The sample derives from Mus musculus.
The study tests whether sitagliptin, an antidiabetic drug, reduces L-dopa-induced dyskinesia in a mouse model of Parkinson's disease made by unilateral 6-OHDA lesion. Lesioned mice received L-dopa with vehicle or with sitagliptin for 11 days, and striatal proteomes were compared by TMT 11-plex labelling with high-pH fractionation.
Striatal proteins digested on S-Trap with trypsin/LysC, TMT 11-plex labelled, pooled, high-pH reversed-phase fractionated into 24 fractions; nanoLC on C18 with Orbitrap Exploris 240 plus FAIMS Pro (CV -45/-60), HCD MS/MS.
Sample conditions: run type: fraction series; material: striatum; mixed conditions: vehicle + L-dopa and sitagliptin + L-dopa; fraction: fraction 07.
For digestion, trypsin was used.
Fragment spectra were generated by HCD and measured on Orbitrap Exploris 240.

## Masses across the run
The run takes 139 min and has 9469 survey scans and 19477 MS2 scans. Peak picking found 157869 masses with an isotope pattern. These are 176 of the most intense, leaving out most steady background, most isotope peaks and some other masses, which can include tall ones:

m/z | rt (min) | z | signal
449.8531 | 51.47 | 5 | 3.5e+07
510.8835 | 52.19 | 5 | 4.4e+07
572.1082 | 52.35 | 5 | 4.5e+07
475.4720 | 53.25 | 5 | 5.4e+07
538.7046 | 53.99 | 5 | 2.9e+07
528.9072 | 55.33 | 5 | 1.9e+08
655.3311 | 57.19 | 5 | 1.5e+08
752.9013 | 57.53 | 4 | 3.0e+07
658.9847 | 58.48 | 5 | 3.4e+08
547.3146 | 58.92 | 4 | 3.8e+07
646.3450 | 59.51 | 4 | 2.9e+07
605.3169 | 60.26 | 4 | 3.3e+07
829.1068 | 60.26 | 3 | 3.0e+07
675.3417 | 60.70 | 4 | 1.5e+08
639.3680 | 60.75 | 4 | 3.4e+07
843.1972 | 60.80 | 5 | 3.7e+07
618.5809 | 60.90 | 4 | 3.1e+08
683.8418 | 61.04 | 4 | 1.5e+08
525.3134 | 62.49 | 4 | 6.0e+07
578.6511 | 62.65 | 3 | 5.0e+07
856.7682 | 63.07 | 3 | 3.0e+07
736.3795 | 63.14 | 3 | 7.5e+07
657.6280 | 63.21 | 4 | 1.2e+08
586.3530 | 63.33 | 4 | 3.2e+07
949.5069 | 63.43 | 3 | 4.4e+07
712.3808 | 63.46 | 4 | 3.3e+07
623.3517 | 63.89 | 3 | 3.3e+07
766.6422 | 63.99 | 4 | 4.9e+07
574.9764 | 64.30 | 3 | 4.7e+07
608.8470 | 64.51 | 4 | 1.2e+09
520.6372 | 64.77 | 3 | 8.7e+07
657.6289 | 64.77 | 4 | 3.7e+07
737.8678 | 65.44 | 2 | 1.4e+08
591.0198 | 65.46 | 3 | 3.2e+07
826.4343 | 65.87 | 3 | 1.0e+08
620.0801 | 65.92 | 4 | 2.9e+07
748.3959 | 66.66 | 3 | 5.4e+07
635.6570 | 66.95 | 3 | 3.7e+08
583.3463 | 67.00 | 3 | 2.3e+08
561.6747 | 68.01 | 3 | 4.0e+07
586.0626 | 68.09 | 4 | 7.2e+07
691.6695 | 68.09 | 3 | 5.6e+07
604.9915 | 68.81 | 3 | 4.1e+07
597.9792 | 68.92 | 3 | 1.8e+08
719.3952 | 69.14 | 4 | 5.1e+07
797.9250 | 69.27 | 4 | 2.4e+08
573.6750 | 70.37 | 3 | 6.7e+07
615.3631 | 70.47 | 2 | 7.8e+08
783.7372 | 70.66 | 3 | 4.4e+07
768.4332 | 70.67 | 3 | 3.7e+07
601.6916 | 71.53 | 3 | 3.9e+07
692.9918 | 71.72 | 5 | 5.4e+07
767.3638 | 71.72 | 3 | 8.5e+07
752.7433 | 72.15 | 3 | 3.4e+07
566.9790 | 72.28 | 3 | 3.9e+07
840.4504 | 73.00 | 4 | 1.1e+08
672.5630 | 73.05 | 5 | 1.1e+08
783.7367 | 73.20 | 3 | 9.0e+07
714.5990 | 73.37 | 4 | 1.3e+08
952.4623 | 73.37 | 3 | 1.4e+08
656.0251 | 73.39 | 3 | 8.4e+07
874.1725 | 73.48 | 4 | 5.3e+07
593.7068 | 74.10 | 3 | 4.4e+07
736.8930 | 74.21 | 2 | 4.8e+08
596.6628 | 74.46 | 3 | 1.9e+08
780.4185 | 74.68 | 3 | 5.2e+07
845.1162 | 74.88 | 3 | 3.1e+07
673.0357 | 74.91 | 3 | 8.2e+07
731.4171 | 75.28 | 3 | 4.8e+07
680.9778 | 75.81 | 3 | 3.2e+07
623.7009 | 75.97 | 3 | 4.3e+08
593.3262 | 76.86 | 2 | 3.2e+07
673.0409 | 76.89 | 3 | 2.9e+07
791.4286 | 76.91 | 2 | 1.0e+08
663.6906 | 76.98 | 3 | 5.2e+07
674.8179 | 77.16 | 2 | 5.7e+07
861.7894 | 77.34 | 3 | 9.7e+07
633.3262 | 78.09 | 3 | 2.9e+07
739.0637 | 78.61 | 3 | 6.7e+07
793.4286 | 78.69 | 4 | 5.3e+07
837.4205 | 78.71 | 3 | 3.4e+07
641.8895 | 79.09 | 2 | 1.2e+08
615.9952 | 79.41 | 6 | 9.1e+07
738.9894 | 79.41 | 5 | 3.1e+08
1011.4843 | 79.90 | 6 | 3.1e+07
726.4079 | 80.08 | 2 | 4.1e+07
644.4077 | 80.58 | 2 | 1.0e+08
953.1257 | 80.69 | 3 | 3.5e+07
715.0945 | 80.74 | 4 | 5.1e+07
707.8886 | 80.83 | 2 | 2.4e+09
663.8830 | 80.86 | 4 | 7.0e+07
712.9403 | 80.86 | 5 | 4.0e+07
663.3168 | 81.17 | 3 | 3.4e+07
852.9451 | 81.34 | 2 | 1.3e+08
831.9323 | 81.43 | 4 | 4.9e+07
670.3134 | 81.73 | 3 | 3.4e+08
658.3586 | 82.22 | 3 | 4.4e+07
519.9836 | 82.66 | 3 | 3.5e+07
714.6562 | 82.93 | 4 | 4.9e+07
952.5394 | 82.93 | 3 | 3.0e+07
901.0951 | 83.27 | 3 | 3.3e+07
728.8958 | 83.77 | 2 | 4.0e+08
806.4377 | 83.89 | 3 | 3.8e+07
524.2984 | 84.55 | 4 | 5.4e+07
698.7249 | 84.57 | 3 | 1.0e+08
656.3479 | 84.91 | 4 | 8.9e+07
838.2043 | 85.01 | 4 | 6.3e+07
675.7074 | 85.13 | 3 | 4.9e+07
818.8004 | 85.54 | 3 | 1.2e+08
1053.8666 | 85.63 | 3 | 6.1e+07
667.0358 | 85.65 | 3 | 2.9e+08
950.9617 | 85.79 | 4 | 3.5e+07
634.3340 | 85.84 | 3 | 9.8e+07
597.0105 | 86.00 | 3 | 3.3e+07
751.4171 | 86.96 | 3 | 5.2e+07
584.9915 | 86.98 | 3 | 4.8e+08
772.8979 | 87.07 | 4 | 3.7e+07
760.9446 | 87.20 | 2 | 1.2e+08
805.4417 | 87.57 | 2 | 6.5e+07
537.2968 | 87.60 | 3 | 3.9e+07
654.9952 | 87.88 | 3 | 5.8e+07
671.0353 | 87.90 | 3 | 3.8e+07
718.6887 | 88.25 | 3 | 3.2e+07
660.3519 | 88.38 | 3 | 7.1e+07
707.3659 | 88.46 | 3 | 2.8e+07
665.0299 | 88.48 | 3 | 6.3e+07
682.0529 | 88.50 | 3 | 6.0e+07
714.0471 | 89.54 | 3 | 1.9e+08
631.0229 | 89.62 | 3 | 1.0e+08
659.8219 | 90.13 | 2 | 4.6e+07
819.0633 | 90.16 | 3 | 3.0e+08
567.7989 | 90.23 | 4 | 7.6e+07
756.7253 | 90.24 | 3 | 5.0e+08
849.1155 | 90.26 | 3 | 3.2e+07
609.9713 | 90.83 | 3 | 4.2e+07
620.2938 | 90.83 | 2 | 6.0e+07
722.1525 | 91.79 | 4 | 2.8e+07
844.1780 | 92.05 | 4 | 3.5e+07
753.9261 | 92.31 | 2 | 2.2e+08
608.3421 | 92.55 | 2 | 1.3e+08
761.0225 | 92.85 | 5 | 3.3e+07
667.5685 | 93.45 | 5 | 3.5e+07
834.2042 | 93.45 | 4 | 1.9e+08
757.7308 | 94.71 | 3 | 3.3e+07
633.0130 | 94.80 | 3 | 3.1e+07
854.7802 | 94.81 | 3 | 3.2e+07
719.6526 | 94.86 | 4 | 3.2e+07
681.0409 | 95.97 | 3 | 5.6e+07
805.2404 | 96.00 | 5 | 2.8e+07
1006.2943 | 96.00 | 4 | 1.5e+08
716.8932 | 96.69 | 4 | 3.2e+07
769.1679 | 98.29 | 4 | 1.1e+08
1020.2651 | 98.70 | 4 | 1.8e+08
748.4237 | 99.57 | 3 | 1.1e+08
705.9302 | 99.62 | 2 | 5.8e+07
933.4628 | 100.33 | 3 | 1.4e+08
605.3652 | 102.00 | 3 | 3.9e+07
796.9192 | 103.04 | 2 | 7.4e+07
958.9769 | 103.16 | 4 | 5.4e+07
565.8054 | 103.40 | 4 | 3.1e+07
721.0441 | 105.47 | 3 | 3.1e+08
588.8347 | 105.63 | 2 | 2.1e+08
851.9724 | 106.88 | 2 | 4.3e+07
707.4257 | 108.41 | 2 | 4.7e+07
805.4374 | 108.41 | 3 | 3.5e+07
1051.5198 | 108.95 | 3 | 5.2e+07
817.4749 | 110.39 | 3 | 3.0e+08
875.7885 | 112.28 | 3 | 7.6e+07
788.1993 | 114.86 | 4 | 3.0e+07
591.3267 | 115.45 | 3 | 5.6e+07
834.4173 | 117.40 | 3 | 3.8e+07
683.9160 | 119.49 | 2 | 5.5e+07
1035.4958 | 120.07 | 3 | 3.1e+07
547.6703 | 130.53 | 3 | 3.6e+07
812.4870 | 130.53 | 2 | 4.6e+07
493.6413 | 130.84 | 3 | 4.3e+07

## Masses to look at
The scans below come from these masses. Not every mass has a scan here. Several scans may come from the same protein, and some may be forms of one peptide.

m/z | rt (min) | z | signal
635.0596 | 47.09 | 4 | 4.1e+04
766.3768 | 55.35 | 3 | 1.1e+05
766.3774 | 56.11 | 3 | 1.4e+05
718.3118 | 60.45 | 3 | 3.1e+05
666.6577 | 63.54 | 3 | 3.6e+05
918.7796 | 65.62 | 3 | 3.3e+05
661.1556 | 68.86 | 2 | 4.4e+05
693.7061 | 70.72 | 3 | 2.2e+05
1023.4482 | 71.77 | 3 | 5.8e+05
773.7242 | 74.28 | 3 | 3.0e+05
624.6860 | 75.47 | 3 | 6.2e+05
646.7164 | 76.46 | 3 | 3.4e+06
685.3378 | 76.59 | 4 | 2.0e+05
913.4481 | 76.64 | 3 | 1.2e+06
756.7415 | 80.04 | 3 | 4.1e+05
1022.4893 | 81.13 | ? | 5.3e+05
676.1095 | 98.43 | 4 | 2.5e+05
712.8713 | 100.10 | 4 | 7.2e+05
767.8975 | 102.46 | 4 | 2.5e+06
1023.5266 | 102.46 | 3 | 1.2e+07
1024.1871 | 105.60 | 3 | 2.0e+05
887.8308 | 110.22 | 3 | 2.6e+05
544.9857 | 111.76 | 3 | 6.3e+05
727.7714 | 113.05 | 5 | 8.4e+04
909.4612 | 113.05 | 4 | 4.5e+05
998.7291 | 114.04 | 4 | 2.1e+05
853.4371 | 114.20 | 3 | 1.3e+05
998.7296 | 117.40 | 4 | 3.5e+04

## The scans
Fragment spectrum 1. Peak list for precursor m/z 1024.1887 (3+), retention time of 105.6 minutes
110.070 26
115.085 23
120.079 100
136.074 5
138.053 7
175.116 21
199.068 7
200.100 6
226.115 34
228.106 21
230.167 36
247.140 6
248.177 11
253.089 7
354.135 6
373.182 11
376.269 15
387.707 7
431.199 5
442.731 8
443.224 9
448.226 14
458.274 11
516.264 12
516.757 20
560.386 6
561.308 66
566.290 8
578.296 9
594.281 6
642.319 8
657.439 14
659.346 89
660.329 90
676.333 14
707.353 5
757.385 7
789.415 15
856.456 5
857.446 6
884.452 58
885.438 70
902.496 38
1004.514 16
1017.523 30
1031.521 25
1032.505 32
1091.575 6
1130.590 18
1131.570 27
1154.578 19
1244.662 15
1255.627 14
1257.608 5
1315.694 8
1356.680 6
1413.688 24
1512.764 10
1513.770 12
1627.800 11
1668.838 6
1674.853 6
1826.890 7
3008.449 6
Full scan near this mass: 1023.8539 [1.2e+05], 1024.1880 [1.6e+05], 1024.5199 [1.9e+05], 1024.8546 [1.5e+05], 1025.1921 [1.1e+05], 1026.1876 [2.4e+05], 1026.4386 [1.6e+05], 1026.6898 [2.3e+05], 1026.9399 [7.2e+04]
Matched peaks: y1 at 175.116, y3 at 448.226, y4 at 561.308, y5 at 676.333, y6 at 789.415, y7 at 902.496, y8 at 1017.523, y9 at 1154.578, y10 at 1255.627, y11 at 1356.680, y12 at 1413.688, y12^2 at 707.353, y13 at 1512.764, b2 at 458.274, b4 at 660.329, b5 at 757.385, b6 at 885.438, b7 at 1032.505, b8 at 1131.570, b9 at 1244.662, b10 at 1315.694, y3-NH3 at 431.199, b4-H2O at 642.319, a6 at 857.446, a7 at 1004.514, internal AQ at 200.100, internal PQ at 226.115, internal FV at 247.140, internal HD at 253.089, internal THD at 354.135, internal PQF at 373.182, immonium H at 110.070, immonium F at 120.079, tag ion at 230.167, y13 13C at 1513.770
Potential peptides:
- (tmt)-LN(deam)SDPQFVLAQNVGTTHDLLDIC(cam)LR isolated at M+1 (75%)
- (tmt)-LN(deam)SDPQFVLAQN(deam)VGTTHDLLDIC(cam)LR (10%)
Deamidation and a 13C precursor both add about 1 Da.

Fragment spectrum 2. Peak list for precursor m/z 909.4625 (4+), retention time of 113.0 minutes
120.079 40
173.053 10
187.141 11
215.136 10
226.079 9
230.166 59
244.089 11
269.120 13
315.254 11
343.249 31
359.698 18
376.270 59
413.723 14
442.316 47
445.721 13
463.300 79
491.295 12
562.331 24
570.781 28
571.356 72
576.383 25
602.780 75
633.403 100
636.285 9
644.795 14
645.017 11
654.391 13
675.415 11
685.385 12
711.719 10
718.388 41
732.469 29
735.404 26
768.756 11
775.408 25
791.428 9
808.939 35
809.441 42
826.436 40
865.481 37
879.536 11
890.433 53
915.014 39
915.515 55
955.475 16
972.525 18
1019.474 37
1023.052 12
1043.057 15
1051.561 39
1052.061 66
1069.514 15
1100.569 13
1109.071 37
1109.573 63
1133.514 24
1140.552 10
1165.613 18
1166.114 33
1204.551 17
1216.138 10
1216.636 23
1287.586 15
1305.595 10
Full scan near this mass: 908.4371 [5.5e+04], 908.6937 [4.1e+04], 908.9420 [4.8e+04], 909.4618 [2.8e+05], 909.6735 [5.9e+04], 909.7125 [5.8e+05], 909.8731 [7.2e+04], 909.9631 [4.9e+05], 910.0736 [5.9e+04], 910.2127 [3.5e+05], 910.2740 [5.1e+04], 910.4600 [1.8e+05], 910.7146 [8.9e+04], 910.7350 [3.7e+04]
Matched peaks: y1 at 376.270, y2 at 463.300, y3 at 576.383, y4 at 633.403, y5 at 732.469, y6 at 879.536, y11^2 at 735.404, y12^2 at 808.939, y13^2 at 865.481, y14^2 at 915.014, y15^2 at 972.525, y16^2 at 1023.052, y17^2 at 1051.561, y18^2 at 1109.071, y19^2 at 1165.613, y20^2 at 1216.138, b1 at 343.249, b2 at 442.316, b3 at 571.356, b4 at 718.388, b5 at 775.408, b6 at 890.433, b7 at 1019.474, b8 at 1133.514, b9 at 1204.551, b10 at 1305.595, y18-NH3^2 at 1100.569, b4-CH4SO at 654.391, b6-CH4SO at 826.436, b7-CH4SO at 955.475, b8-CH4SO at 1069.514, b9-CH4SO at 1140.552, b10-H2O at 1287.586, a1 at 315.254, internal GD at 173.053, internal TL-CO at 187.141, internal TL at 215.136, internal EN-H2O at 226.079, internal EN at 244.089, immonium F at 120.079, tag ion at 230.166, y12^2 13C at 809.441, y14^2 13C at 915.515, y17^2 13C at 1052.061, y18^2 13C at 1109.573, y19^2 13C at 1166.114, y20^2 13C at 1216.636
Potential peptides:
- (tmt)-IVEM(ox)GDENATLDGTDVLFTGREFFVGLSK(tmt) (99%)

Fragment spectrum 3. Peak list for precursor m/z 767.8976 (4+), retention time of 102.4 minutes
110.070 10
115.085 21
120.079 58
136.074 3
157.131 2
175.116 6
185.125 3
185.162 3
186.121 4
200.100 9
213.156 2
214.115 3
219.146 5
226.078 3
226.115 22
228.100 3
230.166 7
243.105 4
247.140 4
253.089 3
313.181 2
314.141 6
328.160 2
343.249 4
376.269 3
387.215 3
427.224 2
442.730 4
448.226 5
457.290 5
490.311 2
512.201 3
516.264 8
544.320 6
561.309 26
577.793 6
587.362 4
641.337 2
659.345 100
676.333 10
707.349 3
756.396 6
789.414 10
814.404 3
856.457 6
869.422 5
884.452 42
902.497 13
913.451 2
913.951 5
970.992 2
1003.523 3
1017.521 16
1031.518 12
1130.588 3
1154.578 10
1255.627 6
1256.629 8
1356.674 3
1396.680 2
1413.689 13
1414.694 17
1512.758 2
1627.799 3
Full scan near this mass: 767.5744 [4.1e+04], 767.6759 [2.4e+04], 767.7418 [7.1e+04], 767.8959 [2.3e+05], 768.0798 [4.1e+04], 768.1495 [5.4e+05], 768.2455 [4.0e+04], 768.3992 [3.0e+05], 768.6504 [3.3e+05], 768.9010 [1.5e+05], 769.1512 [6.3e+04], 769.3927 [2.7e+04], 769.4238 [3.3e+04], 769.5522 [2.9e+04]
Matched peaks: y1 at 175.116, y3 at 448.226, y4 at 561.309, y5 at 676.333, y6 at 789.414, y7 at 902.497, y8 at 1017.521, y9 at 1154.578, y9^2 at 577.793, y10 at 1255.627, y11 at 1356.674, y12 at 1413.689, y12^2 at 707.349, y13 at 1512.758, y16^2 at 913.451, b1 at 343.249, b2 at 457.290, b3 at 544.320, b4 at 659.345, b5 at 756.396, b6 at 884.452, b7 at 1031.518, b8 at 1130.588, y15-NH3^2 at 869.422, b4-H2O at 641.337, a6 at 856.457, a7 at 1003.523, internal LA-CO at 157.131, internal LA at 185.125, internal VL-CO at 185.162, internal NV-CO at 186.121, internal AQ at 200.100, internal VL at 213.156, internal NV at 214.115, internal FV-CO at 219.146, internal PQ at 226.115, internal QN at 243.105, internal FV at 247.140, internal HD at 253.089, internal LAQ at 313.181, internal AQN at 314.141, internal LAQN at 427.224, immonium H at 110.070, immonium F at 120.079, tag ion at 230.166, y10 13C at 1256.629, y12 13C at 1414.694
Potential peptides:
- (tmt)-LNSDPQFVLAQNVGTTHDLLDIC(cam)LR (99%)

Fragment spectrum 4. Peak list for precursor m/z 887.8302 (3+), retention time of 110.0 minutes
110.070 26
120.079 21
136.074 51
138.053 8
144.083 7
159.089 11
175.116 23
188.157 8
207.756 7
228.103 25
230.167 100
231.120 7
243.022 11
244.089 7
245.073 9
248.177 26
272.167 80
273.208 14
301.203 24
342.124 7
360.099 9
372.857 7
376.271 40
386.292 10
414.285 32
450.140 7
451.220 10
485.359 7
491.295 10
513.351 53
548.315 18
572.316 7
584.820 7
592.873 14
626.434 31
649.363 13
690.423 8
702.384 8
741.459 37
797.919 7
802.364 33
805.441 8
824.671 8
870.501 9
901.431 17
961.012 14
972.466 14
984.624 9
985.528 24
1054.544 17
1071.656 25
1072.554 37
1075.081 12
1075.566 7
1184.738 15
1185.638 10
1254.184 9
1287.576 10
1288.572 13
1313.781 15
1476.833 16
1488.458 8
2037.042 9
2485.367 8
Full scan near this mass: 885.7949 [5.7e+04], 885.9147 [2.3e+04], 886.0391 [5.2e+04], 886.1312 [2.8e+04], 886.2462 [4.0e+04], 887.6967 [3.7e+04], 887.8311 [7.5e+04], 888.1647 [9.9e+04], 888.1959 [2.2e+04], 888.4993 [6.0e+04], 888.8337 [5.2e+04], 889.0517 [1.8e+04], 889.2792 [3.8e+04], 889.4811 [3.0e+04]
Matched peaks: y1 at 175.116, y2 at 272.167, y6 at 984.624, y7 at 1071.656, y8 at 1184.738, y8^2 at 592.873, y9 at 1313.781, y10 at 1476.833, y14^2 at 961.012, b1 at 301.203, b2 at 414.285, b3 at 513.351, b4 at 626.434, b5 at 741.459, b6 at 870.501, b7 at 985.528, b8 at 1072.554, b9 at 1185.638, b8-H2O at 1054.544, a1 at 273.208, a2 at 386.292, a3 at 485.359, internal DE at 245.073, internal DED at 360.099, immonium Y at 136.074, tag ion at 230.167
Potential peptides:
- (tmt)-ALVIDEDSLYELSLK(tmt)IEPR (99%)

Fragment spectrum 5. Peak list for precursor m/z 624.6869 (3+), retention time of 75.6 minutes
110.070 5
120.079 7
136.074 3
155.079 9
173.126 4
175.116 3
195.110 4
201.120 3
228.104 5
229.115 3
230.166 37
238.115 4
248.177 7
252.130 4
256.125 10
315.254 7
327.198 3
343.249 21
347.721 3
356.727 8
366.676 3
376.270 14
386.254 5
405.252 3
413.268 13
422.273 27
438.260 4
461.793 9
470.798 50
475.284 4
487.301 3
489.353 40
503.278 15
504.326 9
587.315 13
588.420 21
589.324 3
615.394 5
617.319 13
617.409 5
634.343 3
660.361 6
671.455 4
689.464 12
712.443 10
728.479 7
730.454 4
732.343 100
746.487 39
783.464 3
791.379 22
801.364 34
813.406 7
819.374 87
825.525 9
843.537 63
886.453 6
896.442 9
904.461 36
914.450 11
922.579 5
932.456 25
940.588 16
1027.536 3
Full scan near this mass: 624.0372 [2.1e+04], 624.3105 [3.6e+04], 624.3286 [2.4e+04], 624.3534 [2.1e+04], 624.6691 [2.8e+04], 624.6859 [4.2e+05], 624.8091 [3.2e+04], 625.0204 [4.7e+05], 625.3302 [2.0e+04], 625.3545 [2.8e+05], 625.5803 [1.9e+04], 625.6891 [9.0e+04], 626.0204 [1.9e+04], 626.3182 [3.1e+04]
Matched peaks: y2 at 489.353, y3 at 588.420, y4 at 689.464, y5 at 746.487, y6 at 843.537, y6^2 at 422.273, y7 at 940.588, y7^2 at 470.798, b1 at 343.249, b2 at 503.278, b3 at 617.319, b4 at 732.343, b5 at 819.374, b6 at 932.456, y4-H2O at 671.455, y5-H2O at 728.479, y6-H2O at 825.525, y6-H2O^2 at 413.268, y7-H2O at 922.579, y7-H2O^2 at 461.793, b5-H2O at 801.364, b6-H2O at 914.450, a1 at 315.254, a2 at 475.284, a3 at 589.324, a5 at 791.379, a6 at 904.461, internal PG at 155.079, internal SL-CO at 173.126, internal PP at 195.110, internal SL at 201.120, internal PGT-H2O at 238.115, internal PPG at 252.130, internal PGT at 256.125, internal GTVK(tmt) at 615.394, internal PGTVK(tmt) at 712.443, tag ion at 230.166
Potential peptides:
- (tmt)-LC(cam)NDSLPPGTVK(tmt)L (99%)

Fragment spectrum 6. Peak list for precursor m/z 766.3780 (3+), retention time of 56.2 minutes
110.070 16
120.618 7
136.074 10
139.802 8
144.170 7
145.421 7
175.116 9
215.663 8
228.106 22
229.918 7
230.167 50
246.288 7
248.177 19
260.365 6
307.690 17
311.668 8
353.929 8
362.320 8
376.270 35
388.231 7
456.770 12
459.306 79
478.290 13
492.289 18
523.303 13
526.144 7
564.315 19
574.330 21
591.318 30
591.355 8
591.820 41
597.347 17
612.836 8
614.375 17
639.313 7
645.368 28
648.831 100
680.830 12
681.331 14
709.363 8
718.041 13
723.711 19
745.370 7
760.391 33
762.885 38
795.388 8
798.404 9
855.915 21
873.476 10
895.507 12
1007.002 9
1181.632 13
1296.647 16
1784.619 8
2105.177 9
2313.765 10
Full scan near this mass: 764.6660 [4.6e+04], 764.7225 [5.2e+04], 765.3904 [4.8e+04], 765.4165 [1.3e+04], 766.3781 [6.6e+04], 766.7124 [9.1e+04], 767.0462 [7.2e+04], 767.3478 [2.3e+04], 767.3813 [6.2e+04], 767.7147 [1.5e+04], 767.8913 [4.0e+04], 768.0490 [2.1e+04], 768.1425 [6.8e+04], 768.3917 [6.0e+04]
Matched peaks: y1 at 376.270, y2 at 523.303, y4 at 709.363, b3 at 614.375, b3^2 at 307.690, b6^2 at 456.770, b7^2 at 492.289, b10^2 at 680.830, y2-CH4SO at 459.306, y3-CH4SO at 574.330, y4-CH4SO at 645.368, y5-CH4SO at 760.391, y6-CH4SO at 873.476, b3-NH3 at 597.347, b6-NH3 at 895.507, b9-CH4SO at 1181.632, b10-CH4SO at 1296.647, tag ion at 230.167, b10^2 13C at 681.331
Potential peptides:
- (tmt)-LRDLQGAM(ox)DDLDADM(ox)K(tmt) (90%)

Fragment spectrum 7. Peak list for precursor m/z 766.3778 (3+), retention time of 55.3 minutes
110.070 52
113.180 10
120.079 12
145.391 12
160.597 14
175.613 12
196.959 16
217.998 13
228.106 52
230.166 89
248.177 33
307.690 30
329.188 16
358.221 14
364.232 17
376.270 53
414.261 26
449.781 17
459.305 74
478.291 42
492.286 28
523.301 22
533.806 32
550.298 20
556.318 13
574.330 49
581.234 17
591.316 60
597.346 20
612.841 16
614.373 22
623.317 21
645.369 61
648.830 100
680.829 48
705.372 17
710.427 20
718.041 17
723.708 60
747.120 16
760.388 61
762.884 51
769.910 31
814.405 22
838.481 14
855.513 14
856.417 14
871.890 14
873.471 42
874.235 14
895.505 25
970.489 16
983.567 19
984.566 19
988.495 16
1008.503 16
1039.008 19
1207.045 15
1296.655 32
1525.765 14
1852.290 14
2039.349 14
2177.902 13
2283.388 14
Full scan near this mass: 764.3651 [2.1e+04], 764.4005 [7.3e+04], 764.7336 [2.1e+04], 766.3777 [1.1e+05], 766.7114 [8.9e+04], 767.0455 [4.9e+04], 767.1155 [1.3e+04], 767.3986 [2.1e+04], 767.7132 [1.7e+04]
The same precursor as scan 6. Recurring here: scan 6's b3, b3^2, b7^2, b10^2, y1 and y2.
Matched peaks: y1 at 376.270, y2 at 523.301, b3 at 614.373, b3^2 at 307.690, b4^2 at 364.232, b5 at 855.513, b7 at 983.567, b7^2 at 492.286, b9^2 at 623.317, b10^2 at 680.829, y2-CH4SO at 459.305, y3-CH4SO at 574.330, y4-CH4SO at 645.369, y5-CH4SO at 760.388, y6-CH4SO at 873.471, y7-CH4SO at 988.495, b3-NH3 at 597.346, b4-NH3 at 710.427, b5-NH3 at 838.481, b6-NH3 at 895.505, b10-CH4SO at 1296.655, tag ion at 230.166, b7 13C at 984.566
Potential peptides:
- (tmt)-LRDLQGAM(ox)DDLDADM(ox)K(tmt) (99%)

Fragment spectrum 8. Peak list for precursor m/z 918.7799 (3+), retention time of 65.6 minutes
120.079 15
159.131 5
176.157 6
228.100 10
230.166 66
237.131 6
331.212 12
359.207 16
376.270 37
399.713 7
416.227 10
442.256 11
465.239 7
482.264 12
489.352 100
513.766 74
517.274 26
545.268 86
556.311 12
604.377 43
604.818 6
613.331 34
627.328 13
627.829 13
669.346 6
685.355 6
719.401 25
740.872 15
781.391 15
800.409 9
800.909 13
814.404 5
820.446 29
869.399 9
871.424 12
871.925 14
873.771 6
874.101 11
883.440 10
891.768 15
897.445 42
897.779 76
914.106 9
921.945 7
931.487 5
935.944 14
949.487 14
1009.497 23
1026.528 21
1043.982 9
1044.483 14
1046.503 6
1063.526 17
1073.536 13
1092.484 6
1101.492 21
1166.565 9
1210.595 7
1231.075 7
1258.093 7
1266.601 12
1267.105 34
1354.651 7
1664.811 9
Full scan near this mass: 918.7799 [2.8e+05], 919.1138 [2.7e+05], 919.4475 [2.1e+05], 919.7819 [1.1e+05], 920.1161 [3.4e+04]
Matched peaks: y1 at 376.270, y2 at 489.352, y3 at 604.377, y4 at 719.401, y5 at 820.446, y6 at 949.487, y7 at 1063.526, y8 at 1210.595, y10 at 1354.651, b1 at 359.207, b2 at 416.227, b3 at 545.268, b5^2 at 399.713, b7 at 1026.528, b7^2 at 513.766, b9^2 at 627.328, y6-H2O at 931.487, y7-NH3 at 1046.503, y13-CH4SO at 1664.811, b5-NH3 at 781.391, b7-NH3 at 1009.497, a1 at 331.212, a3 at 517.274, prec-CH4SO^3 at 897.445, internal PRID at 482.264, immonium F at 120.079, tag ion at 230.166, b9^2 13C at 627.829, prec-CH4SO^3 13C at 897.779
Potential peptides:
- (tmt)-EGEPRIDINM(ox)SGFNETDDLK(tmt) (99%)

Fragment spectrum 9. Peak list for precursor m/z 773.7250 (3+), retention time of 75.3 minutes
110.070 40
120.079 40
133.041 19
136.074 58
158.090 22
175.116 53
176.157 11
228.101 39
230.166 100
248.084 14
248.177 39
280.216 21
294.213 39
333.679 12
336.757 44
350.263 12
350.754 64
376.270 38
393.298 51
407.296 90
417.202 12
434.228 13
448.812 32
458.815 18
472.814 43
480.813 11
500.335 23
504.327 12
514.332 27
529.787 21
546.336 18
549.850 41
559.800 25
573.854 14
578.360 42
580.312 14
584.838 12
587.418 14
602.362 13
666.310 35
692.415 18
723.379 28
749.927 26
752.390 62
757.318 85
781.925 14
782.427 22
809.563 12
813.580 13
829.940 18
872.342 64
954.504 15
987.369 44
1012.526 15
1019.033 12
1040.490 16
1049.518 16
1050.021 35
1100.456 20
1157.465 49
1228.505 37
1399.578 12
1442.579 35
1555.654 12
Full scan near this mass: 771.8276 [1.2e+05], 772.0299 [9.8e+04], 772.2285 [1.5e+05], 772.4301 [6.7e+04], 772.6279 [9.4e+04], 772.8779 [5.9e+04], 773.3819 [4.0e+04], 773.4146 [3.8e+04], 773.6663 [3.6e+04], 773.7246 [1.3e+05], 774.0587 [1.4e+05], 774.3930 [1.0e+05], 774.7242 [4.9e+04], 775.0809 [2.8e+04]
Matched peaks: y1 at 175.116, y4 at 434.228, y6 at 757.318, y7 at 872.342, y8 at 987.369, y9 at 1100.456, y10 at 1157.465, y11 at 1228.505, b1 at 587.418, b1^2 at 294.213, b2^2 at 350.754, b3 at 813.580, b3^2 at 407.296, b4^2 at 472.814, b5^2 at 546.336, b10^2 at 781.925, y1-NH3 at 158.090, y4-NH3 at 417.202, y13-CH4SO at 1442.579, y14-CH4SO at 1555.654, prec-CH4SO^3 at 752.390, immonium C(cam) at 133.041, immonium Y at 136.074, tag ion at 230.166, b10^2 13C at 782.427
Potential peptides:
- (tmt)-K(tmt)LLMM(ox)AGIDDC(cam)YTSAR (80%)
- (tmt)-K(tmt)LLM(ox)MAGIDDC(cam)YTSAR (20%)
The peaks do not settle the modification site.

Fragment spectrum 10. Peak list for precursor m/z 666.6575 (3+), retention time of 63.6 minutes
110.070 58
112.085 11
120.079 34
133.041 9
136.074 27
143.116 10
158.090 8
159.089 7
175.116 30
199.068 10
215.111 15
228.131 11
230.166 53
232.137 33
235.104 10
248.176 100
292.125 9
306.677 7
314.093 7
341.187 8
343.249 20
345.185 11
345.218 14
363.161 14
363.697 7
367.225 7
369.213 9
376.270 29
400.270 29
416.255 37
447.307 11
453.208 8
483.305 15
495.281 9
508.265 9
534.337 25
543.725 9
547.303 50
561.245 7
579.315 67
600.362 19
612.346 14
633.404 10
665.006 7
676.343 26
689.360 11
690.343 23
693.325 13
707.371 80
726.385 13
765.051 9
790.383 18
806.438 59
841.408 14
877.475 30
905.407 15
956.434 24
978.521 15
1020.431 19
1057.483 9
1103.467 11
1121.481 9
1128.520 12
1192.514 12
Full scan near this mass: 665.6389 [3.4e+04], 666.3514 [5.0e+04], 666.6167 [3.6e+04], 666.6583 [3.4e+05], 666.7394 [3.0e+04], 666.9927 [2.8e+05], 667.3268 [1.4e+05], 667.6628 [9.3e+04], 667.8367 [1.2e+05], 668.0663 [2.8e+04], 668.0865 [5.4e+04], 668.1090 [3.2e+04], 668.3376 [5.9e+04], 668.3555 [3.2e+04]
Matched peaks: y1 at 175.116, y2 at 232.137, y3 at 345.218, y4 at 416.255, y5 at 579.315, y6 at 707.371, y7 at 806.438, y8 at 877.475, y9 at 978.521, b1 at 343.249, b2 at 400.270, b3 at 547.303, b4 at 676.343, b5 at 790.383, b6 at 905.407, b7 at 1020.431, b8 at 1121.481, b9 at 1192.514, y1-NH3 at 158.090, y2-NH3 at 215.111, y6-NH3 at 690.343, b3-CH4SO at 483.305, b4-CH4SO at 612.346, b5-CH4SO at 726.385, b6-CH4SO at 841.408, b7-CH4SO at 956.434, b8-CH4SO at 1057.483, b8-H2O at 1103.467, b9-CH4SO at 1128.520, internal VQ at 228.131, internal YA at 235.104, internal QY at 292.125, internal QYA at 363.161, immonium R-NH3 at 112.085, immonium Y at 136.074, tag ion at 230.166
Potential peptides:
- (tmt)-LGM(ox)ENDDTAVQYAIGR (99%)

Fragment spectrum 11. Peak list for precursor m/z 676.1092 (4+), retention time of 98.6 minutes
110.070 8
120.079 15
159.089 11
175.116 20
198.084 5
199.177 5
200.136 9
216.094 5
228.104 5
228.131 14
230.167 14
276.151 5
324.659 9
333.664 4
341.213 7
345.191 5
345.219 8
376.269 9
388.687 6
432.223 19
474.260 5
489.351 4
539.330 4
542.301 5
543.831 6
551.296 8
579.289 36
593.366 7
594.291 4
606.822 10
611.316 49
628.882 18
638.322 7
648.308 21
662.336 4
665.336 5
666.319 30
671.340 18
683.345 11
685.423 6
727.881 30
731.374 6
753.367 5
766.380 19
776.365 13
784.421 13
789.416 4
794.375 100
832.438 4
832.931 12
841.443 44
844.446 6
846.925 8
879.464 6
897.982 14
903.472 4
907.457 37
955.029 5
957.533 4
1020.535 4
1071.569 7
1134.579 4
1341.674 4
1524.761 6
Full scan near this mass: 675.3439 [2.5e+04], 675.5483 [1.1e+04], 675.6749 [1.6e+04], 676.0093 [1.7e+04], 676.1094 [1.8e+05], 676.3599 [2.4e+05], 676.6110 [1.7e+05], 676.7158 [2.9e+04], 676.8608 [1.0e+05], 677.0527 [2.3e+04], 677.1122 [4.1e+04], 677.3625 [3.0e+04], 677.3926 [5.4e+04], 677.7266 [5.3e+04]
Matched peaks: y1 at 175.116, y3 at 345.219, y4 at 474.260, y5 at 611.316, y7^2 at 542.301, y8^2 at 606.822, y9 at 1341.674, y9^2 at 671.340, y10^2 at 727.881, y11^2 at 784.421, y12^2 at 841.443, y13^2 at 897.982, b1 at 345.191, b2 at 432.223, b3 at 579.289, b4 at 666.319, b5 at 794.375, b6 at 907.457, b7 at 1020.535, b8 at 1134.579, y5-NH3 at 594.291, y9-H2O^2 at 662.336, y12-H2O^2 at 832.438, y12-NH3^2 at 832.931, b4-H2O at 648.308, b5-H2O at 776.365, a3 at 551.296, a4 at 638.322, a5 at 766.380, a6 at 879.464, internal SQ-H2O at 198.084, internal IN-CO at 200.136, internal SQ at 216.094, internal IN at 228.131, internal LIN at 341.213, immonium H at 110.070, immonium F at 120.079, tag ion at 230.167
Potential peptides:
- (tmt)-DSFSQLINLLEEK(tmt)DHEAVR (99%)

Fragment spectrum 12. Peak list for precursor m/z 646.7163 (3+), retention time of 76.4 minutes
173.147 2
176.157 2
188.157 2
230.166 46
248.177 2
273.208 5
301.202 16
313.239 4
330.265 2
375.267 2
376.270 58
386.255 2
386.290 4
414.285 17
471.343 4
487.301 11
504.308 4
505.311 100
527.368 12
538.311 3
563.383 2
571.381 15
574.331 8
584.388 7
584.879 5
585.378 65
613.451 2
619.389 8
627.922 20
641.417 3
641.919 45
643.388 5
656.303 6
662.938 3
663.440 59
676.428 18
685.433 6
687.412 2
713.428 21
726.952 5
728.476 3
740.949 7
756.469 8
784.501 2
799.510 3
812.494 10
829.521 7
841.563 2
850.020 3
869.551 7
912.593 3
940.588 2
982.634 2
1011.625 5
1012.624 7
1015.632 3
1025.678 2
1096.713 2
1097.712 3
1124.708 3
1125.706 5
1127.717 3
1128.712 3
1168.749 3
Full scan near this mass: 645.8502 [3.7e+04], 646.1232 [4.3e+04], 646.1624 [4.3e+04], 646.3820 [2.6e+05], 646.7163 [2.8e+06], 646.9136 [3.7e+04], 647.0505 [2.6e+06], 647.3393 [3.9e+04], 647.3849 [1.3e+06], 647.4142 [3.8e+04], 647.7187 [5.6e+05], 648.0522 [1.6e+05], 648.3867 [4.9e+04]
Matched peaks: y1 at 376.270, y2 at 505.311, y3 at 656.303, b1 at 301.202, b2 at 414.285, b3 at 527.368, b4 at 584.388, b5 at 713.428, b6 at 812.494, b7^2 at 585.378, b8^2 at 641.919, y2-H2O at 487.301, a1 at 273.208, a2 at 386.290, a5 at 685.433, a6 at 784.501, internal K(tmt)L at 471.343, internal GEVK(tmt) at 643.388, tag ion at 230.166
Potential peptides:
- (tmt)-AILGEVK(tmt)LC(triox)EK(tmt) (90%)

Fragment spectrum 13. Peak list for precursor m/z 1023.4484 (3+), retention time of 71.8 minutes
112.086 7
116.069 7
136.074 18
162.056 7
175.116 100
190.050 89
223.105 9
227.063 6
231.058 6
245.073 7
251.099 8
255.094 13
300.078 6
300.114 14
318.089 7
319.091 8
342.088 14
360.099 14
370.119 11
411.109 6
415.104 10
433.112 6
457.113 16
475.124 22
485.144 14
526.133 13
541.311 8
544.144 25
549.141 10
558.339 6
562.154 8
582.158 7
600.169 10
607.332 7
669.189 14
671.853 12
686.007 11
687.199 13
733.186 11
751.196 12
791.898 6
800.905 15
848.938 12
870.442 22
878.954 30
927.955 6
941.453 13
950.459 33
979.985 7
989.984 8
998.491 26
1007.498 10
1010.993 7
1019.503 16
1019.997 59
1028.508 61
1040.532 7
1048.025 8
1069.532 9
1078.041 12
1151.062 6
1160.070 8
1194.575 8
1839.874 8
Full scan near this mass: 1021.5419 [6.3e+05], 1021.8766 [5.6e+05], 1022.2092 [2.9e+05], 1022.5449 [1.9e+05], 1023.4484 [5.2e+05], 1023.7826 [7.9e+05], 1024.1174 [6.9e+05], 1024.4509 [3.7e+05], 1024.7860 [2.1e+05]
Matched peaks: y1 at 175.116, y4 at 558.339, y9^2 at 607.332, y10^2 at 671.853, y14^2 at 878.954, y16^2 at 979.985, y17^2 at 1028.508, y18^2 at 1078.041, b1 at 190.050, b2 at 319.091, b4 at 549.141, b6 at 751.196, y4-NH3 at 541.311, y8-NH3 at 1040.532, y14-NH3^2 at 870.442, y15-NH3^2 at 927.955, y17-H2O^2 at 1019.503, y17-NH3^2 at 1019.997, y18-NH3^2 at 1069.532, y19-NH3^2 at 1151.062, y20-NH3^2 at 1194.575, b2-CH4SO at 255.094, b3-CH4SO at 370.119, b4-CH4SO at 485.144, b5-CH4SO at 600.169, b6-CH4SO at 687.199, b6-H2O at 733.186, a1 at 162.056, internal SY-CO at 223.105, internal ED-H2O at 227.063, internal DD at 231.058, internal ED at 245.073, internal SY at 251.099, internal DDS-H2O at 300.078, internal PSD at 300.114, internal DDS at 318.089, internal EDD-H2O at 342.088, internal EDD at 360.099, internal DDDS at 433.112, internal EDDD at 475.124, immonium R-NH3 at 112.086, immonium Y at 136.074
Potential peptides:
- (ac)-M(ox)EDDDSYVPSDLTAEERQELENIRR (99%)

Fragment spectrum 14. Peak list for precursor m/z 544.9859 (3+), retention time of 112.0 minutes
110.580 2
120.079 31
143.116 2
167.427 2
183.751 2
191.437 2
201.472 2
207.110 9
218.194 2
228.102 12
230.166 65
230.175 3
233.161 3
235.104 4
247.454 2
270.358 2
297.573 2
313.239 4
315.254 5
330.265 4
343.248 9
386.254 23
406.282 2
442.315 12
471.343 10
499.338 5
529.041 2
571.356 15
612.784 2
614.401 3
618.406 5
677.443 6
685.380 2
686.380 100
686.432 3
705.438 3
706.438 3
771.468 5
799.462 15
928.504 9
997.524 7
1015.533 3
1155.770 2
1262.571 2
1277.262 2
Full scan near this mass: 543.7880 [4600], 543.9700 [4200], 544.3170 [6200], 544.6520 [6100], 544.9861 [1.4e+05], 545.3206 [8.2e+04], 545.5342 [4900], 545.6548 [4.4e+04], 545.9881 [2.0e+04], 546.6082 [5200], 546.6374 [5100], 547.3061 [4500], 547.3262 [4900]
Matched peaks: -
Potential peptides: no peptide assigned

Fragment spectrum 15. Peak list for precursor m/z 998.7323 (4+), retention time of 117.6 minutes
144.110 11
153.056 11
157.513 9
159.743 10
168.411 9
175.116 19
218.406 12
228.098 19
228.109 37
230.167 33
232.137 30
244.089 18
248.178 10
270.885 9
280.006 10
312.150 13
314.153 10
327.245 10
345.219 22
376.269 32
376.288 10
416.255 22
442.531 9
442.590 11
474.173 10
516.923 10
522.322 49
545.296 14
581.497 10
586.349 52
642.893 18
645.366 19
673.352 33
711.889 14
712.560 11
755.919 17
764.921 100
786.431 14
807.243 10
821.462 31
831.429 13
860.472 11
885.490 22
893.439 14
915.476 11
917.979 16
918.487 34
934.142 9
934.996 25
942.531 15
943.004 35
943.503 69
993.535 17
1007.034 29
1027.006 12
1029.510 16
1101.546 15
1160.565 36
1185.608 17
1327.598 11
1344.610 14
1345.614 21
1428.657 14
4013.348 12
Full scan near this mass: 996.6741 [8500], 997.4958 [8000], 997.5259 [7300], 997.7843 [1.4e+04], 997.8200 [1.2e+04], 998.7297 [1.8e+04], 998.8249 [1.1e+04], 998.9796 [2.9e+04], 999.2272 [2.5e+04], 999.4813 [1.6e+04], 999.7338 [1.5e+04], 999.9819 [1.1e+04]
Matched peaks: y1 at 175.116, y2 at 232.137, y3 at 345.219, y4 at 416.255, y5 at 545.296, y6 at 673.352, y7 at 786.431, y8 at 915.476, y9 at 1029.510, y12 at 1344.610, b5^2 at 522.322, b6^2 at 586.349, b7^2 at 642.893, b9^2 at 764.921, b10^2 at 821.462, b11^2 at 885.490, b12^2 at 943.004, b13^2 at 1007.034, b16^2 at 1185.608, y12-NH3 at 1327.598, b9-H2O^2 at 755.919, internal DQ at 244.089, tag ion at 230.167, b12^2 13C at 943.503, y12 13C at 1345.614
Potential peptides:
- (tmt)-EVK(tmt)IDQIEDLQDQLEDMM(ox)EDANEIQEALGR (55%)
- (tmt)-EVK(tmt)IDQIEDLQDQLEDM(ox)MEDANEIQEALGR (40%)
The peaks do not settle the modification site.

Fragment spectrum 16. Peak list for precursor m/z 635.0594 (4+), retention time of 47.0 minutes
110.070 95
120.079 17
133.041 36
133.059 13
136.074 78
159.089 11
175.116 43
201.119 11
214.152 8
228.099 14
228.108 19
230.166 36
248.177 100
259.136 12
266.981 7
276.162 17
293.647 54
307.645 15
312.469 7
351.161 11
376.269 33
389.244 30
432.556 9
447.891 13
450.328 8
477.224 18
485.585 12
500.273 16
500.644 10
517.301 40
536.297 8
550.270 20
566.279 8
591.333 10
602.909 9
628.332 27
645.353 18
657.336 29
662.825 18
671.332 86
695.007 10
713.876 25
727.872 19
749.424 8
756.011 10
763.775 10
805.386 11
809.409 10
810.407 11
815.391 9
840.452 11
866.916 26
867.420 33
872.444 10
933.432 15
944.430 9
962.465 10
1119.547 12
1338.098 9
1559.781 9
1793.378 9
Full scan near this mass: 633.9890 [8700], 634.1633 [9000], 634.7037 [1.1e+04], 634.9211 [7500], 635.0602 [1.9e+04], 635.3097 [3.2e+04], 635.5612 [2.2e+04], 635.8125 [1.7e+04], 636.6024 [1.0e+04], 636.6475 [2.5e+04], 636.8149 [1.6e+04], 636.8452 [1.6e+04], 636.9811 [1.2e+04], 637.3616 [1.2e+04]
Matched peaks: y1 at 175.116, y2 at 276.162, y3 at 389.244, y4 at 517.301, y5 at 645.353, y6 at 805.386, y15^2 at 962.465, b2 at 477.224, b3^2 at 307.645, b4^2 at 351.161, b7^2 at 550.270, b9^2 at 671.332, b9^3 at 447.891, b10^2 at 727.872, b10^3 at 485.585, b11^2 at 809.409, b12^2 at 866.916, y2-NH3 at 259.136, y4-NH3 at 500.273, y5-NH3 at 628.332, b9-NH3^2 at 662.825, internal SL at 201.119, immonium H at 110.070, immonium C(cam) at 133.041, immonium Y at 136.074, tag ion at 230.166, b12^2 13C at 867.420
Potential peptides:
- (tmt)-SC(cam)HSLERIELYDC(cam)QQITR (99%)

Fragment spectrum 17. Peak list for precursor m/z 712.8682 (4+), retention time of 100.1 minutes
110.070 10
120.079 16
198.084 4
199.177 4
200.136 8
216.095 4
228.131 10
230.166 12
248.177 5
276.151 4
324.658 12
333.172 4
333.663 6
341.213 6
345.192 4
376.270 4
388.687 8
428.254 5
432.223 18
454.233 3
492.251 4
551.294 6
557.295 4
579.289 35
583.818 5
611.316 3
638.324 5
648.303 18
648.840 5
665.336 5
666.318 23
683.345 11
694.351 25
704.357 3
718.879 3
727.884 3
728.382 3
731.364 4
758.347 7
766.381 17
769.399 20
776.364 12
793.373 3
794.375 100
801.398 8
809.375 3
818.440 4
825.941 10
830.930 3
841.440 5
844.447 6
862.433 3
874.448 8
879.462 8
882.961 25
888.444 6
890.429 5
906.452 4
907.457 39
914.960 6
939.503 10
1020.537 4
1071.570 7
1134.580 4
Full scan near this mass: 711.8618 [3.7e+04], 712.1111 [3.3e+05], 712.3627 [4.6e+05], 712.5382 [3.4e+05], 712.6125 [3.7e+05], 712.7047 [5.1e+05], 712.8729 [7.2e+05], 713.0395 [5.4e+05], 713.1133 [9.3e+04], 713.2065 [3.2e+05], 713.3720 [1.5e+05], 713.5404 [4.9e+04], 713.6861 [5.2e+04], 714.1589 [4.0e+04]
Relative to scan 11, this peptide measures about 147.04 Da heavier. The peaks in common include that scan's b1, b2, b3, b4, b5, b6, b7 and b8. Shifted by that mass, divided by the ion's charge: that scan's y3 to 492.251 (y4 here), y5 to 758.347 (y6 here), y10^2 to 801.398 (y11^2 here), y12^2 to 914.960 (y13^2 here).
Matched peaks: y4 at 492.251, y6 at 758.347, y11^2 at 801.398, y13^2 at 914.960, y16^3 at 728.382, b1 at 345.192, b2 at 432.223, b3 at 579.289, b4 at 666.318, b5 at 794.375, b6 at 907.457, b7 at 1020.537, b8 at 1134.580, y4-CH4SO at 428.254, y5-CH4SO at 557.295, y6-CH4SO at 694.351, y7-CH4SO at 809.375, y11-CH4SO^2 at 769.399, y13-CH4SO^2 at 882.961, y13-NH3^2 at 906.452, b4-H2O at 648.303, b5-H2O at 776.364, b6-NH3 at 890.429, a3 at 551.294, a4 at 638.324, a5 at 766.381, a6 at 879.462, internal SQ-H2O at 198.084, internal IN-CO at 200.136, internal SQ at 216.095, internal IN at 228.131, internal LIN at 341.213, internal EEK(tmt)D at 731.364, immonium H at 110.070, immonium F at 120.079, tag ion at 230.166
Potential peptides:
- (tmt)-DSFSQLINLLEEK(tmt)DHEAVRM(ox) (99%)

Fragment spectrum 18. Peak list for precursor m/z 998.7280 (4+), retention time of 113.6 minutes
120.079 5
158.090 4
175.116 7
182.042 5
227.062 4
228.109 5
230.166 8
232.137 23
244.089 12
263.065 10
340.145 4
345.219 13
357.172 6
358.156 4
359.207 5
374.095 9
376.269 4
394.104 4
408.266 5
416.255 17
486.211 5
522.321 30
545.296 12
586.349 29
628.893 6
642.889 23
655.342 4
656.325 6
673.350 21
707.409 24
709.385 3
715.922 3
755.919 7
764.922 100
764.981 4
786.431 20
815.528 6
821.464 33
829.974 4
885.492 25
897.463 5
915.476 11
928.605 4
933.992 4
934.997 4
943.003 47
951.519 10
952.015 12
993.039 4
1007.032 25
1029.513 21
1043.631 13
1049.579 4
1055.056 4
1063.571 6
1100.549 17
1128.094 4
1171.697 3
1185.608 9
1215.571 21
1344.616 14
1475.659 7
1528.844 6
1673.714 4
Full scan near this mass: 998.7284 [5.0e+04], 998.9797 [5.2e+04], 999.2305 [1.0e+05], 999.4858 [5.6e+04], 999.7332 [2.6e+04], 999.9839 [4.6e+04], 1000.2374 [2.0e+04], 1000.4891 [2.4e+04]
Matched peaks: y1 at 175.116, y2 at 232.137, y3 at 345.219, y4 at 416.255, y5 at 545.296, y6 at 673.350, y7 at 786.431, y8 at 915.476, y9 at 1029.513, y10 at 1100.549, y11 at 1215.571, y12 at 1344.616, y13 at 1475.659, b1 at 359.207, b3 at 815.528, b3^2 at 408.266, b4 at 928.605, b5 at 1043.631, b5^2 at 522.321, b6 at 1171.697, b6^2 at 586.349, b7^2 at 642.889, b8^2 at 707.409, b9 at 1528.844, b9^2 at 764.922, b10^2 at 821.464, b11^2 at 885.492, b12^2 at 943.003, b13^2 at 1007.032, b14^2 at 1063.571, b15^2 at 1128.094, b16^2 at 1185.608, y1-NH3 at 158.090, y6-H2O at 655.342, y6-NH3 at 656.325, y8-H2O at 897.463, y15-CH4SO at 1673.714, b9-H2O^2 at 755.919, b12-H2O^2 at 933.992, b14-NH3^2 at 1055.056, internal DQ at 244.089, internal DM(ox) at 263.065, internal IED-H2O at 340.145, internal IDQ at 357.172, internal IED at 358.156, internal DM(ox)M at 394.104, internal DQIE at 486.211, tag ion at 230.166
Potential peptides:
- (tmt)-EVK(tmt)IDQIEDLQDQLEDM(ox)MEDANEIQEALGR (90%)
- (tmt)-EVK(tmt)IDQIEDLQDQLEDMM(ox)EDANEIQEALGR (5%)
The peaks do not settle the modification site.

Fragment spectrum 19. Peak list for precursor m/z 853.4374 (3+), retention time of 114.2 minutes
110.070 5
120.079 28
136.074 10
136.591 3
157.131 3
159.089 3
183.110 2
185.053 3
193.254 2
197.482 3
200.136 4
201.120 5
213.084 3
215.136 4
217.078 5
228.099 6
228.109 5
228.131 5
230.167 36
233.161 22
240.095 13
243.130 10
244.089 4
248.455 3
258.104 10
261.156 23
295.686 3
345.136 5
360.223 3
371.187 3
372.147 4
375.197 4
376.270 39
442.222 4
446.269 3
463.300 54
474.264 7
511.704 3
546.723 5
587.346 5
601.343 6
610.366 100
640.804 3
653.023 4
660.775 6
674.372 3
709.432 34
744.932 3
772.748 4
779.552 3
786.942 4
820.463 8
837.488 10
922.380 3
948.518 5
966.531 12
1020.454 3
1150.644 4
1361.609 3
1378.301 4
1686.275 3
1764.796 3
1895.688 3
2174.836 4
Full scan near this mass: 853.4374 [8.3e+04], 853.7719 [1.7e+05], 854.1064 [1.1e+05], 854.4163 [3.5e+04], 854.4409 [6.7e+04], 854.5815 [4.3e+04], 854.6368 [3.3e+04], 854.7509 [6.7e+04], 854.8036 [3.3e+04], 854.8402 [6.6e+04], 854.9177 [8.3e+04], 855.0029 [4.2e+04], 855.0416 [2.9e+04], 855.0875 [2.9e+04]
Matched peaks: y1 at 376.270, y2 at 463.300, y3 at 610.366, y4 at 709.432, y5 at 837.488, y6 at 966.531, y8 at 1150.644, b2 at 261.156, b3 at 360.223, b5 at 474.264, b6 at 587.346, b7 at 674.372, y2-NH3 at 446.269, y5-NH3 at 820.463, y6-H2O at 948.518, a2 at 233.161, internal LS-H2O at 183.110, internal QV-CO at 200.136, internal LS at 201.120, internal LE-CO at 215.136, internal DT at 217.078, internal QV at 228.131, internal EQ-H2O at 240.095, internal LE at 243.130, internal NE at 244.089, internal EQ at 258.104, internal TNE at 345.136, internal LEQ at 371.187, internal NEQ at 372.147, internal QVF at 375.197, internal EQAL at 442.222, immonium F at 120.079, tag ion at 230.167
Potential peptides:
- LFVGGLSFDTNEQALEQVFSK(tmt) (99%)

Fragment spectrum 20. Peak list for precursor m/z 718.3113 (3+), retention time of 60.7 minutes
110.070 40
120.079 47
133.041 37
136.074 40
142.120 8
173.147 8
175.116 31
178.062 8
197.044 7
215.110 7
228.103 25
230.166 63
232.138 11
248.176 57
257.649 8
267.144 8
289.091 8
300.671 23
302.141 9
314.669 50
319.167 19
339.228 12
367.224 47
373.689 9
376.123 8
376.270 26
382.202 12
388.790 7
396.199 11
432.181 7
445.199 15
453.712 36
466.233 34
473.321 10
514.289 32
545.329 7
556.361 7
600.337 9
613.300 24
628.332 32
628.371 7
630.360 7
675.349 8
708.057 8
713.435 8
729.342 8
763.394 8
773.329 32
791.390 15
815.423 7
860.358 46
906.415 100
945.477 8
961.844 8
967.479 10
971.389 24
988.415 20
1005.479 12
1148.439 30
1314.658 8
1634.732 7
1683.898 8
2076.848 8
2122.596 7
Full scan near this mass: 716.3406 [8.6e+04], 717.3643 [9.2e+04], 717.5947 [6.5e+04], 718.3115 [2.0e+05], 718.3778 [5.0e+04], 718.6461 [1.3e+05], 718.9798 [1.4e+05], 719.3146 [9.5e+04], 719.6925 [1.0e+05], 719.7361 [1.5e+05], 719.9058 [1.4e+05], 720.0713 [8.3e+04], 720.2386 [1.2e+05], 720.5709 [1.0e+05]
Matched peaks: y1 at 175.116, y2 at 232.138, y3 at 319.167, y4 at 466.233, y5 at 613.300, y6 at 773.329, y7 at 860.358, y8 at 988.415, y9 at 1148.439, b1 at 367.224, b2 at 514.289, b2^2 at 257.649, b3 at 628.332, b3^2 at 314.669, b4 at 791.390, b4^2 at 396.199, b5 at 906.415, b5^2 at 453.712, b6 at 1005.479, y2-NH3 at 215.110, y3-NH3 at 302.141, y8-NH3 at 971.389, b5-NH3^2 at 445.199, a1 at 339.228, a3 at 600.337, a4 at 763.394, internal C(cam)Q at 289.091, internal C(cam)QS at 376.123, immonium H at 110.070, immonium F at 120.079, immonium C(cam) at 133.041, immonium Y at 136.074, tag ion at 230.166
Potential peptides:
- (tmt)-HFNYDVC(cam)QSC(cam)FFSGR (99%)

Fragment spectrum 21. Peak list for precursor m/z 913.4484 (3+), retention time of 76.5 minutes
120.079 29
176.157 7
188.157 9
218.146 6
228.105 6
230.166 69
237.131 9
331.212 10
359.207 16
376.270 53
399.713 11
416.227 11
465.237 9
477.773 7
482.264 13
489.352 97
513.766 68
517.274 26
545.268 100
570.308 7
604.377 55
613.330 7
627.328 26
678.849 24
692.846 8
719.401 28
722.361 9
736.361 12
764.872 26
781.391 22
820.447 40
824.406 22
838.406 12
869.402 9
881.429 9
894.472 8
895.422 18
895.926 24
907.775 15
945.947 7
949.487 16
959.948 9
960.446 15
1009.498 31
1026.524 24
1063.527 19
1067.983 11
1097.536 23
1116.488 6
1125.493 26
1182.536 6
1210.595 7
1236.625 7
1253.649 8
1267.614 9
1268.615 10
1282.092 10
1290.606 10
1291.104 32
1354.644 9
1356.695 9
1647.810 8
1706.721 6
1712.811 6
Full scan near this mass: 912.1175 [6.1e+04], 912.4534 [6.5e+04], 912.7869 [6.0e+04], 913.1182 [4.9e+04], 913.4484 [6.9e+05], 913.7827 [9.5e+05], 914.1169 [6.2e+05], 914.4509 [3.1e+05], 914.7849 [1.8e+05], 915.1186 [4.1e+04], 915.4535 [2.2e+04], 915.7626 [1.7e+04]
Relative to scan 8, this peptide measures about 15.99 Da lighter. Recurring here: scan 8's y2, y3, y4, y5, y6, y7, y8 and y10.
Matched peaks: y1 at 376.270, y2 at 489.352, y3 at 604.377, y4 at 719.401, y5 at 820.447, y6 at 949.487, y7 at 1063.527, y8 at 1210.595, y9 at 1267.614, y10 at 1354.644, y13 at 1712.811, y17^2 at 1097.536, b1 at 359.207, b2 at 416.227, b3 at 545.268, b5^2 at 399.713, b7 at 1026.524, b7^2 at 513.766, b8^2 at 570.308, b9 at 1253.649, b9^2 at 627.328, b10^2 at 692.846, b11^2 at 736.361, b12^2 at 764.872, b13^2 at 838.406, b14^2 at 895.422, b15^2 at 959.948, b17^2 at 1067.983, b18^2 at 1125.493, b5-NH3 at 781.391, b6-NH3 at 894.472, b7-NH3 at 1009.498, b9-NH3 at 1236.625, b18-H2O^2 at 1116.488, a1 at 331.212, a3 at 517.274, prec-NH3^3 at 907.775, internal PRID at 482.264, immonium F at 120.079, tag ion at 230.166, b14^2 13C at 895.926, b15^2 13C at 960.446, y9 13C at 1268.615
Potential peptides:
- (tmt)-EGEPRIDINMSGFNETDDLK(tmt) (99%)

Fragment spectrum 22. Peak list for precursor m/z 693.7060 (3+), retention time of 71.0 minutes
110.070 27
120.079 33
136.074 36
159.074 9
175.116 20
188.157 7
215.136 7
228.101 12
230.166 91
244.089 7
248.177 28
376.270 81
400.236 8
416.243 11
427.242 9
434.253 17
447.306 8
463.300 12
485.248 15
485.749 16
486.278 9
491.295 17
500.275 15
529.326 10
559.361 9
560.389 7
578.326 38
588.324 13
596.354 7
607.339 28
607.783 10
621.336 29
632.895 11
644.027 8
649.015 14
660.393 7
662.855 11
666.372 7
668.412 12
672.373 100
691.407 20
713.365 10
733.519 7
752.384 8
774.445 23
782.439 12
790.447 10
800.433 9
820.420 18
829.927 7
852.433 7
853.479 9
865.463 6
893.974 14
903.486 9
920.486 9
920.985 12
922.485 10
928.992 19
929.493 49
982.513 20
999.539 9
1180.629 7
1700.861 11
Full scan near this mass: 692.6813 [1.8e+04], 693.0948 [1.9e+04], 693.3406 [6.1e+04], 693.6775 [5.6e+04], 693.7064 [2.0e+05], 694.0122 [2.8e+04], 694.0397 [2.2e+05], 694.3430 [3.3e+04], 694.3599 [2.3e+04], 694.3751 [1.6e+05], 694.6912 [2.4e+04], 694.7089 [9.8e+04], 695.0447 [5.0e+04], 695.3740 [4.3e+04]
Matched peaks: y1 at 376.270, y2 at 491.295, y3 at 578.326, y4 at 691.407, b1 at 416.243, b2 at 529.326, b4^2 at 400.236, b6 at 999.539, b6^2 at 500.275, b8^2 at 621.336, y5-CH4SO at 774.445, y6-CH4SO at 903.486, b4-NH3 at 782.439, b5-NH3 at 853.479, b5-NH3^2 at 427.242, b6-NH3 at 982.513, prec-CH4SO^3 at 672.373, tag ion at 230.166
Potential peptides:
- (tmt)-WLNRAELEM(ox)LSDK(tmt) (99%)

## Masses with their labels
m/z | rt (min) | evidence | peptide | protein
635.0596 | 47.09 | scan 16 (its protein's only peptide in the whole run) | (tmt)-SC(cam)HSLERIELYDC(cam)QQITR | Fbxl20 (rests on one peptide)
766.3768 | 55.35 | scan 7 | (tmt)-LRDLQGAM(ox)DDLDADM(ox)K(tmt) | Utrn
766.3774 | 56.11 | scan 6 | (tmt)-LRDLQGAM(ox)DDLDADM(ox)K(tmt) | Utrn
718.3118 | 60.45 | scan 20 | (tmt)-HFNYDVC(cam)QSC(cam)FFSGR | Utrn
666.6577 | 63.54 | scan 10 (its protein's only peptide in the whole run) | (tmt)-LGM(ox)ENDDTAVQYAIGR | Cstf1 (rests on one peptide)
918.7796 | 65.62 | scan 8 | (tmt)-EGEPRIDINM(ox)SGFNETDDLK(tmt) | Pls3
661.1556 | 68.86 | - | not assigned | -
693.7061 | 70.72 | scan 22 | (tmt)-WLNRAELEM(ox)LSDK(tmt) | Utrn
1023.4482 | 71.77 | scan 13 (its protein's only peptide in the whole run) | (ac)-M(ox)EDDDSYVPSDLTAEERQELENIRR | Cyth1 (rests on one peptide)
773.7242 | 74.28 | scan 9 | (tmt)-K(tmt)LLMM(ox)AGIDDC(cam)YTSAR (site uncertain) | Rps2
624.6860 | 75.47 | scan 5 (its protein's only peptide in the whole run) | (tmt)-LC(cam)NDSLPPGTVK(tmt)L | Xpo6 (rests on one peptide)
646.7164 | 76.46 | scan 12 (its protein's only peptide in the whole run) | (tmt)-AILGEVK(tmt)LC(triox)EK(tmt) | Eef1g (rests on one peptide)
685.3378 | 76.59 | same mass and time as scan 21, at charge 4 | (tmt)-EGEPRIDINMSGFNETDDLK(tmt) | Pls3
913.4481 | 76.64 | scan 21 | (tmt)-EGEPRIDINMSGFNETDDLK(tmt) | Pls3
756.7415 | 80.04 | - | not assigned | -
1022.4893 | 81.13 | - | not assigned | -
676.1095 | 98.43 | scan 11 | (tmt)-DSFSQLINLLEEK(tmt)DHEAVR | Arl15
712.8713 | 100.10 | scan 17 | (tmt)-DSFSQLINLLEEK(tmt)DHEAVRM(ox) | Arl15
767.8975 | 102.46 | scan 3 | (tmt)-LNSDPQFVLAQNVGTTHDLLDIC(cam)LR | Blmh
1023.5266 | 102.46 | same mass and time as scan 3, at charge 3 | (tmt)-LNSDPQFVLAQNVGTTHDLLDIC(cam)LR | Blmh
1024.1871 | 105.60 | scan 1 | (tmt)-LN(deam)SDPQFVLAQNVGTTHDLLDIC(cam)LR isolated at M+1 (uncertain) | Blmh
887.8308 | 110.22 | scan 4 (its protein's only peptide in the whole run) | (tmt)-ALVIDEDSLYELSLK(tmt)IEPR | Rasgrf2 (rests on one peptide)
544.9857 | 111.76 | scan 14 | not assigned | -
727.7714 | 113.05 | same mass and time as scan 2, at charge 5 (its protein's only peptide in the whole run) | (tmt)-IVEM(ox)GDENATLDGTDVLFTGREFFVGLSK(tmt) | Ddah2 (rests on one peptide)
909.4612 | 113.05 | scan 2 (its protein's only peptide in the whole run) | (tmt)-IVEM(ox)GDENATLDGTDVLFTGREFFVGLSK(tmt) | Ddah2 (rests on one peptide)
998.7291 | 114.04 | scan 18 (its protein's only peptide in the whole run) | (tmt)-EVK(tmt)IDQIEDLQDQLEDM(ox)MEDANEIQEALGR (site uncertain) | Chmp5 (rests on one peptide)
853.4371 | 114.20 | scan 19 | LFVGGLSFDTNEQALEQVFSK(tmt) | Cirbp
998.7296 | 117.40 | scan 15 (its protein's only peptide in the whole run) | (tmt)-EVK(tmt)IDQIEDLQDQLEDMM(ox)EDANEIQEALGR (site uncertain) | Chmp5 (rests on one peptide)

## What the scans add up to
- Scans 6, 7, 20 and 22: 3 peptides of Utrophin (Utrn, E9Q6R7). These scans cover residues 2138-2150, 2691-2706 and 3086-3100 of its 3430 residues.
- Scans 11 and 17: 2 peptides of ADP-ribosylation factor-like protein 15 (Arl15, Q8BGR6). These scans cover residues 185-204 of its 204 residues.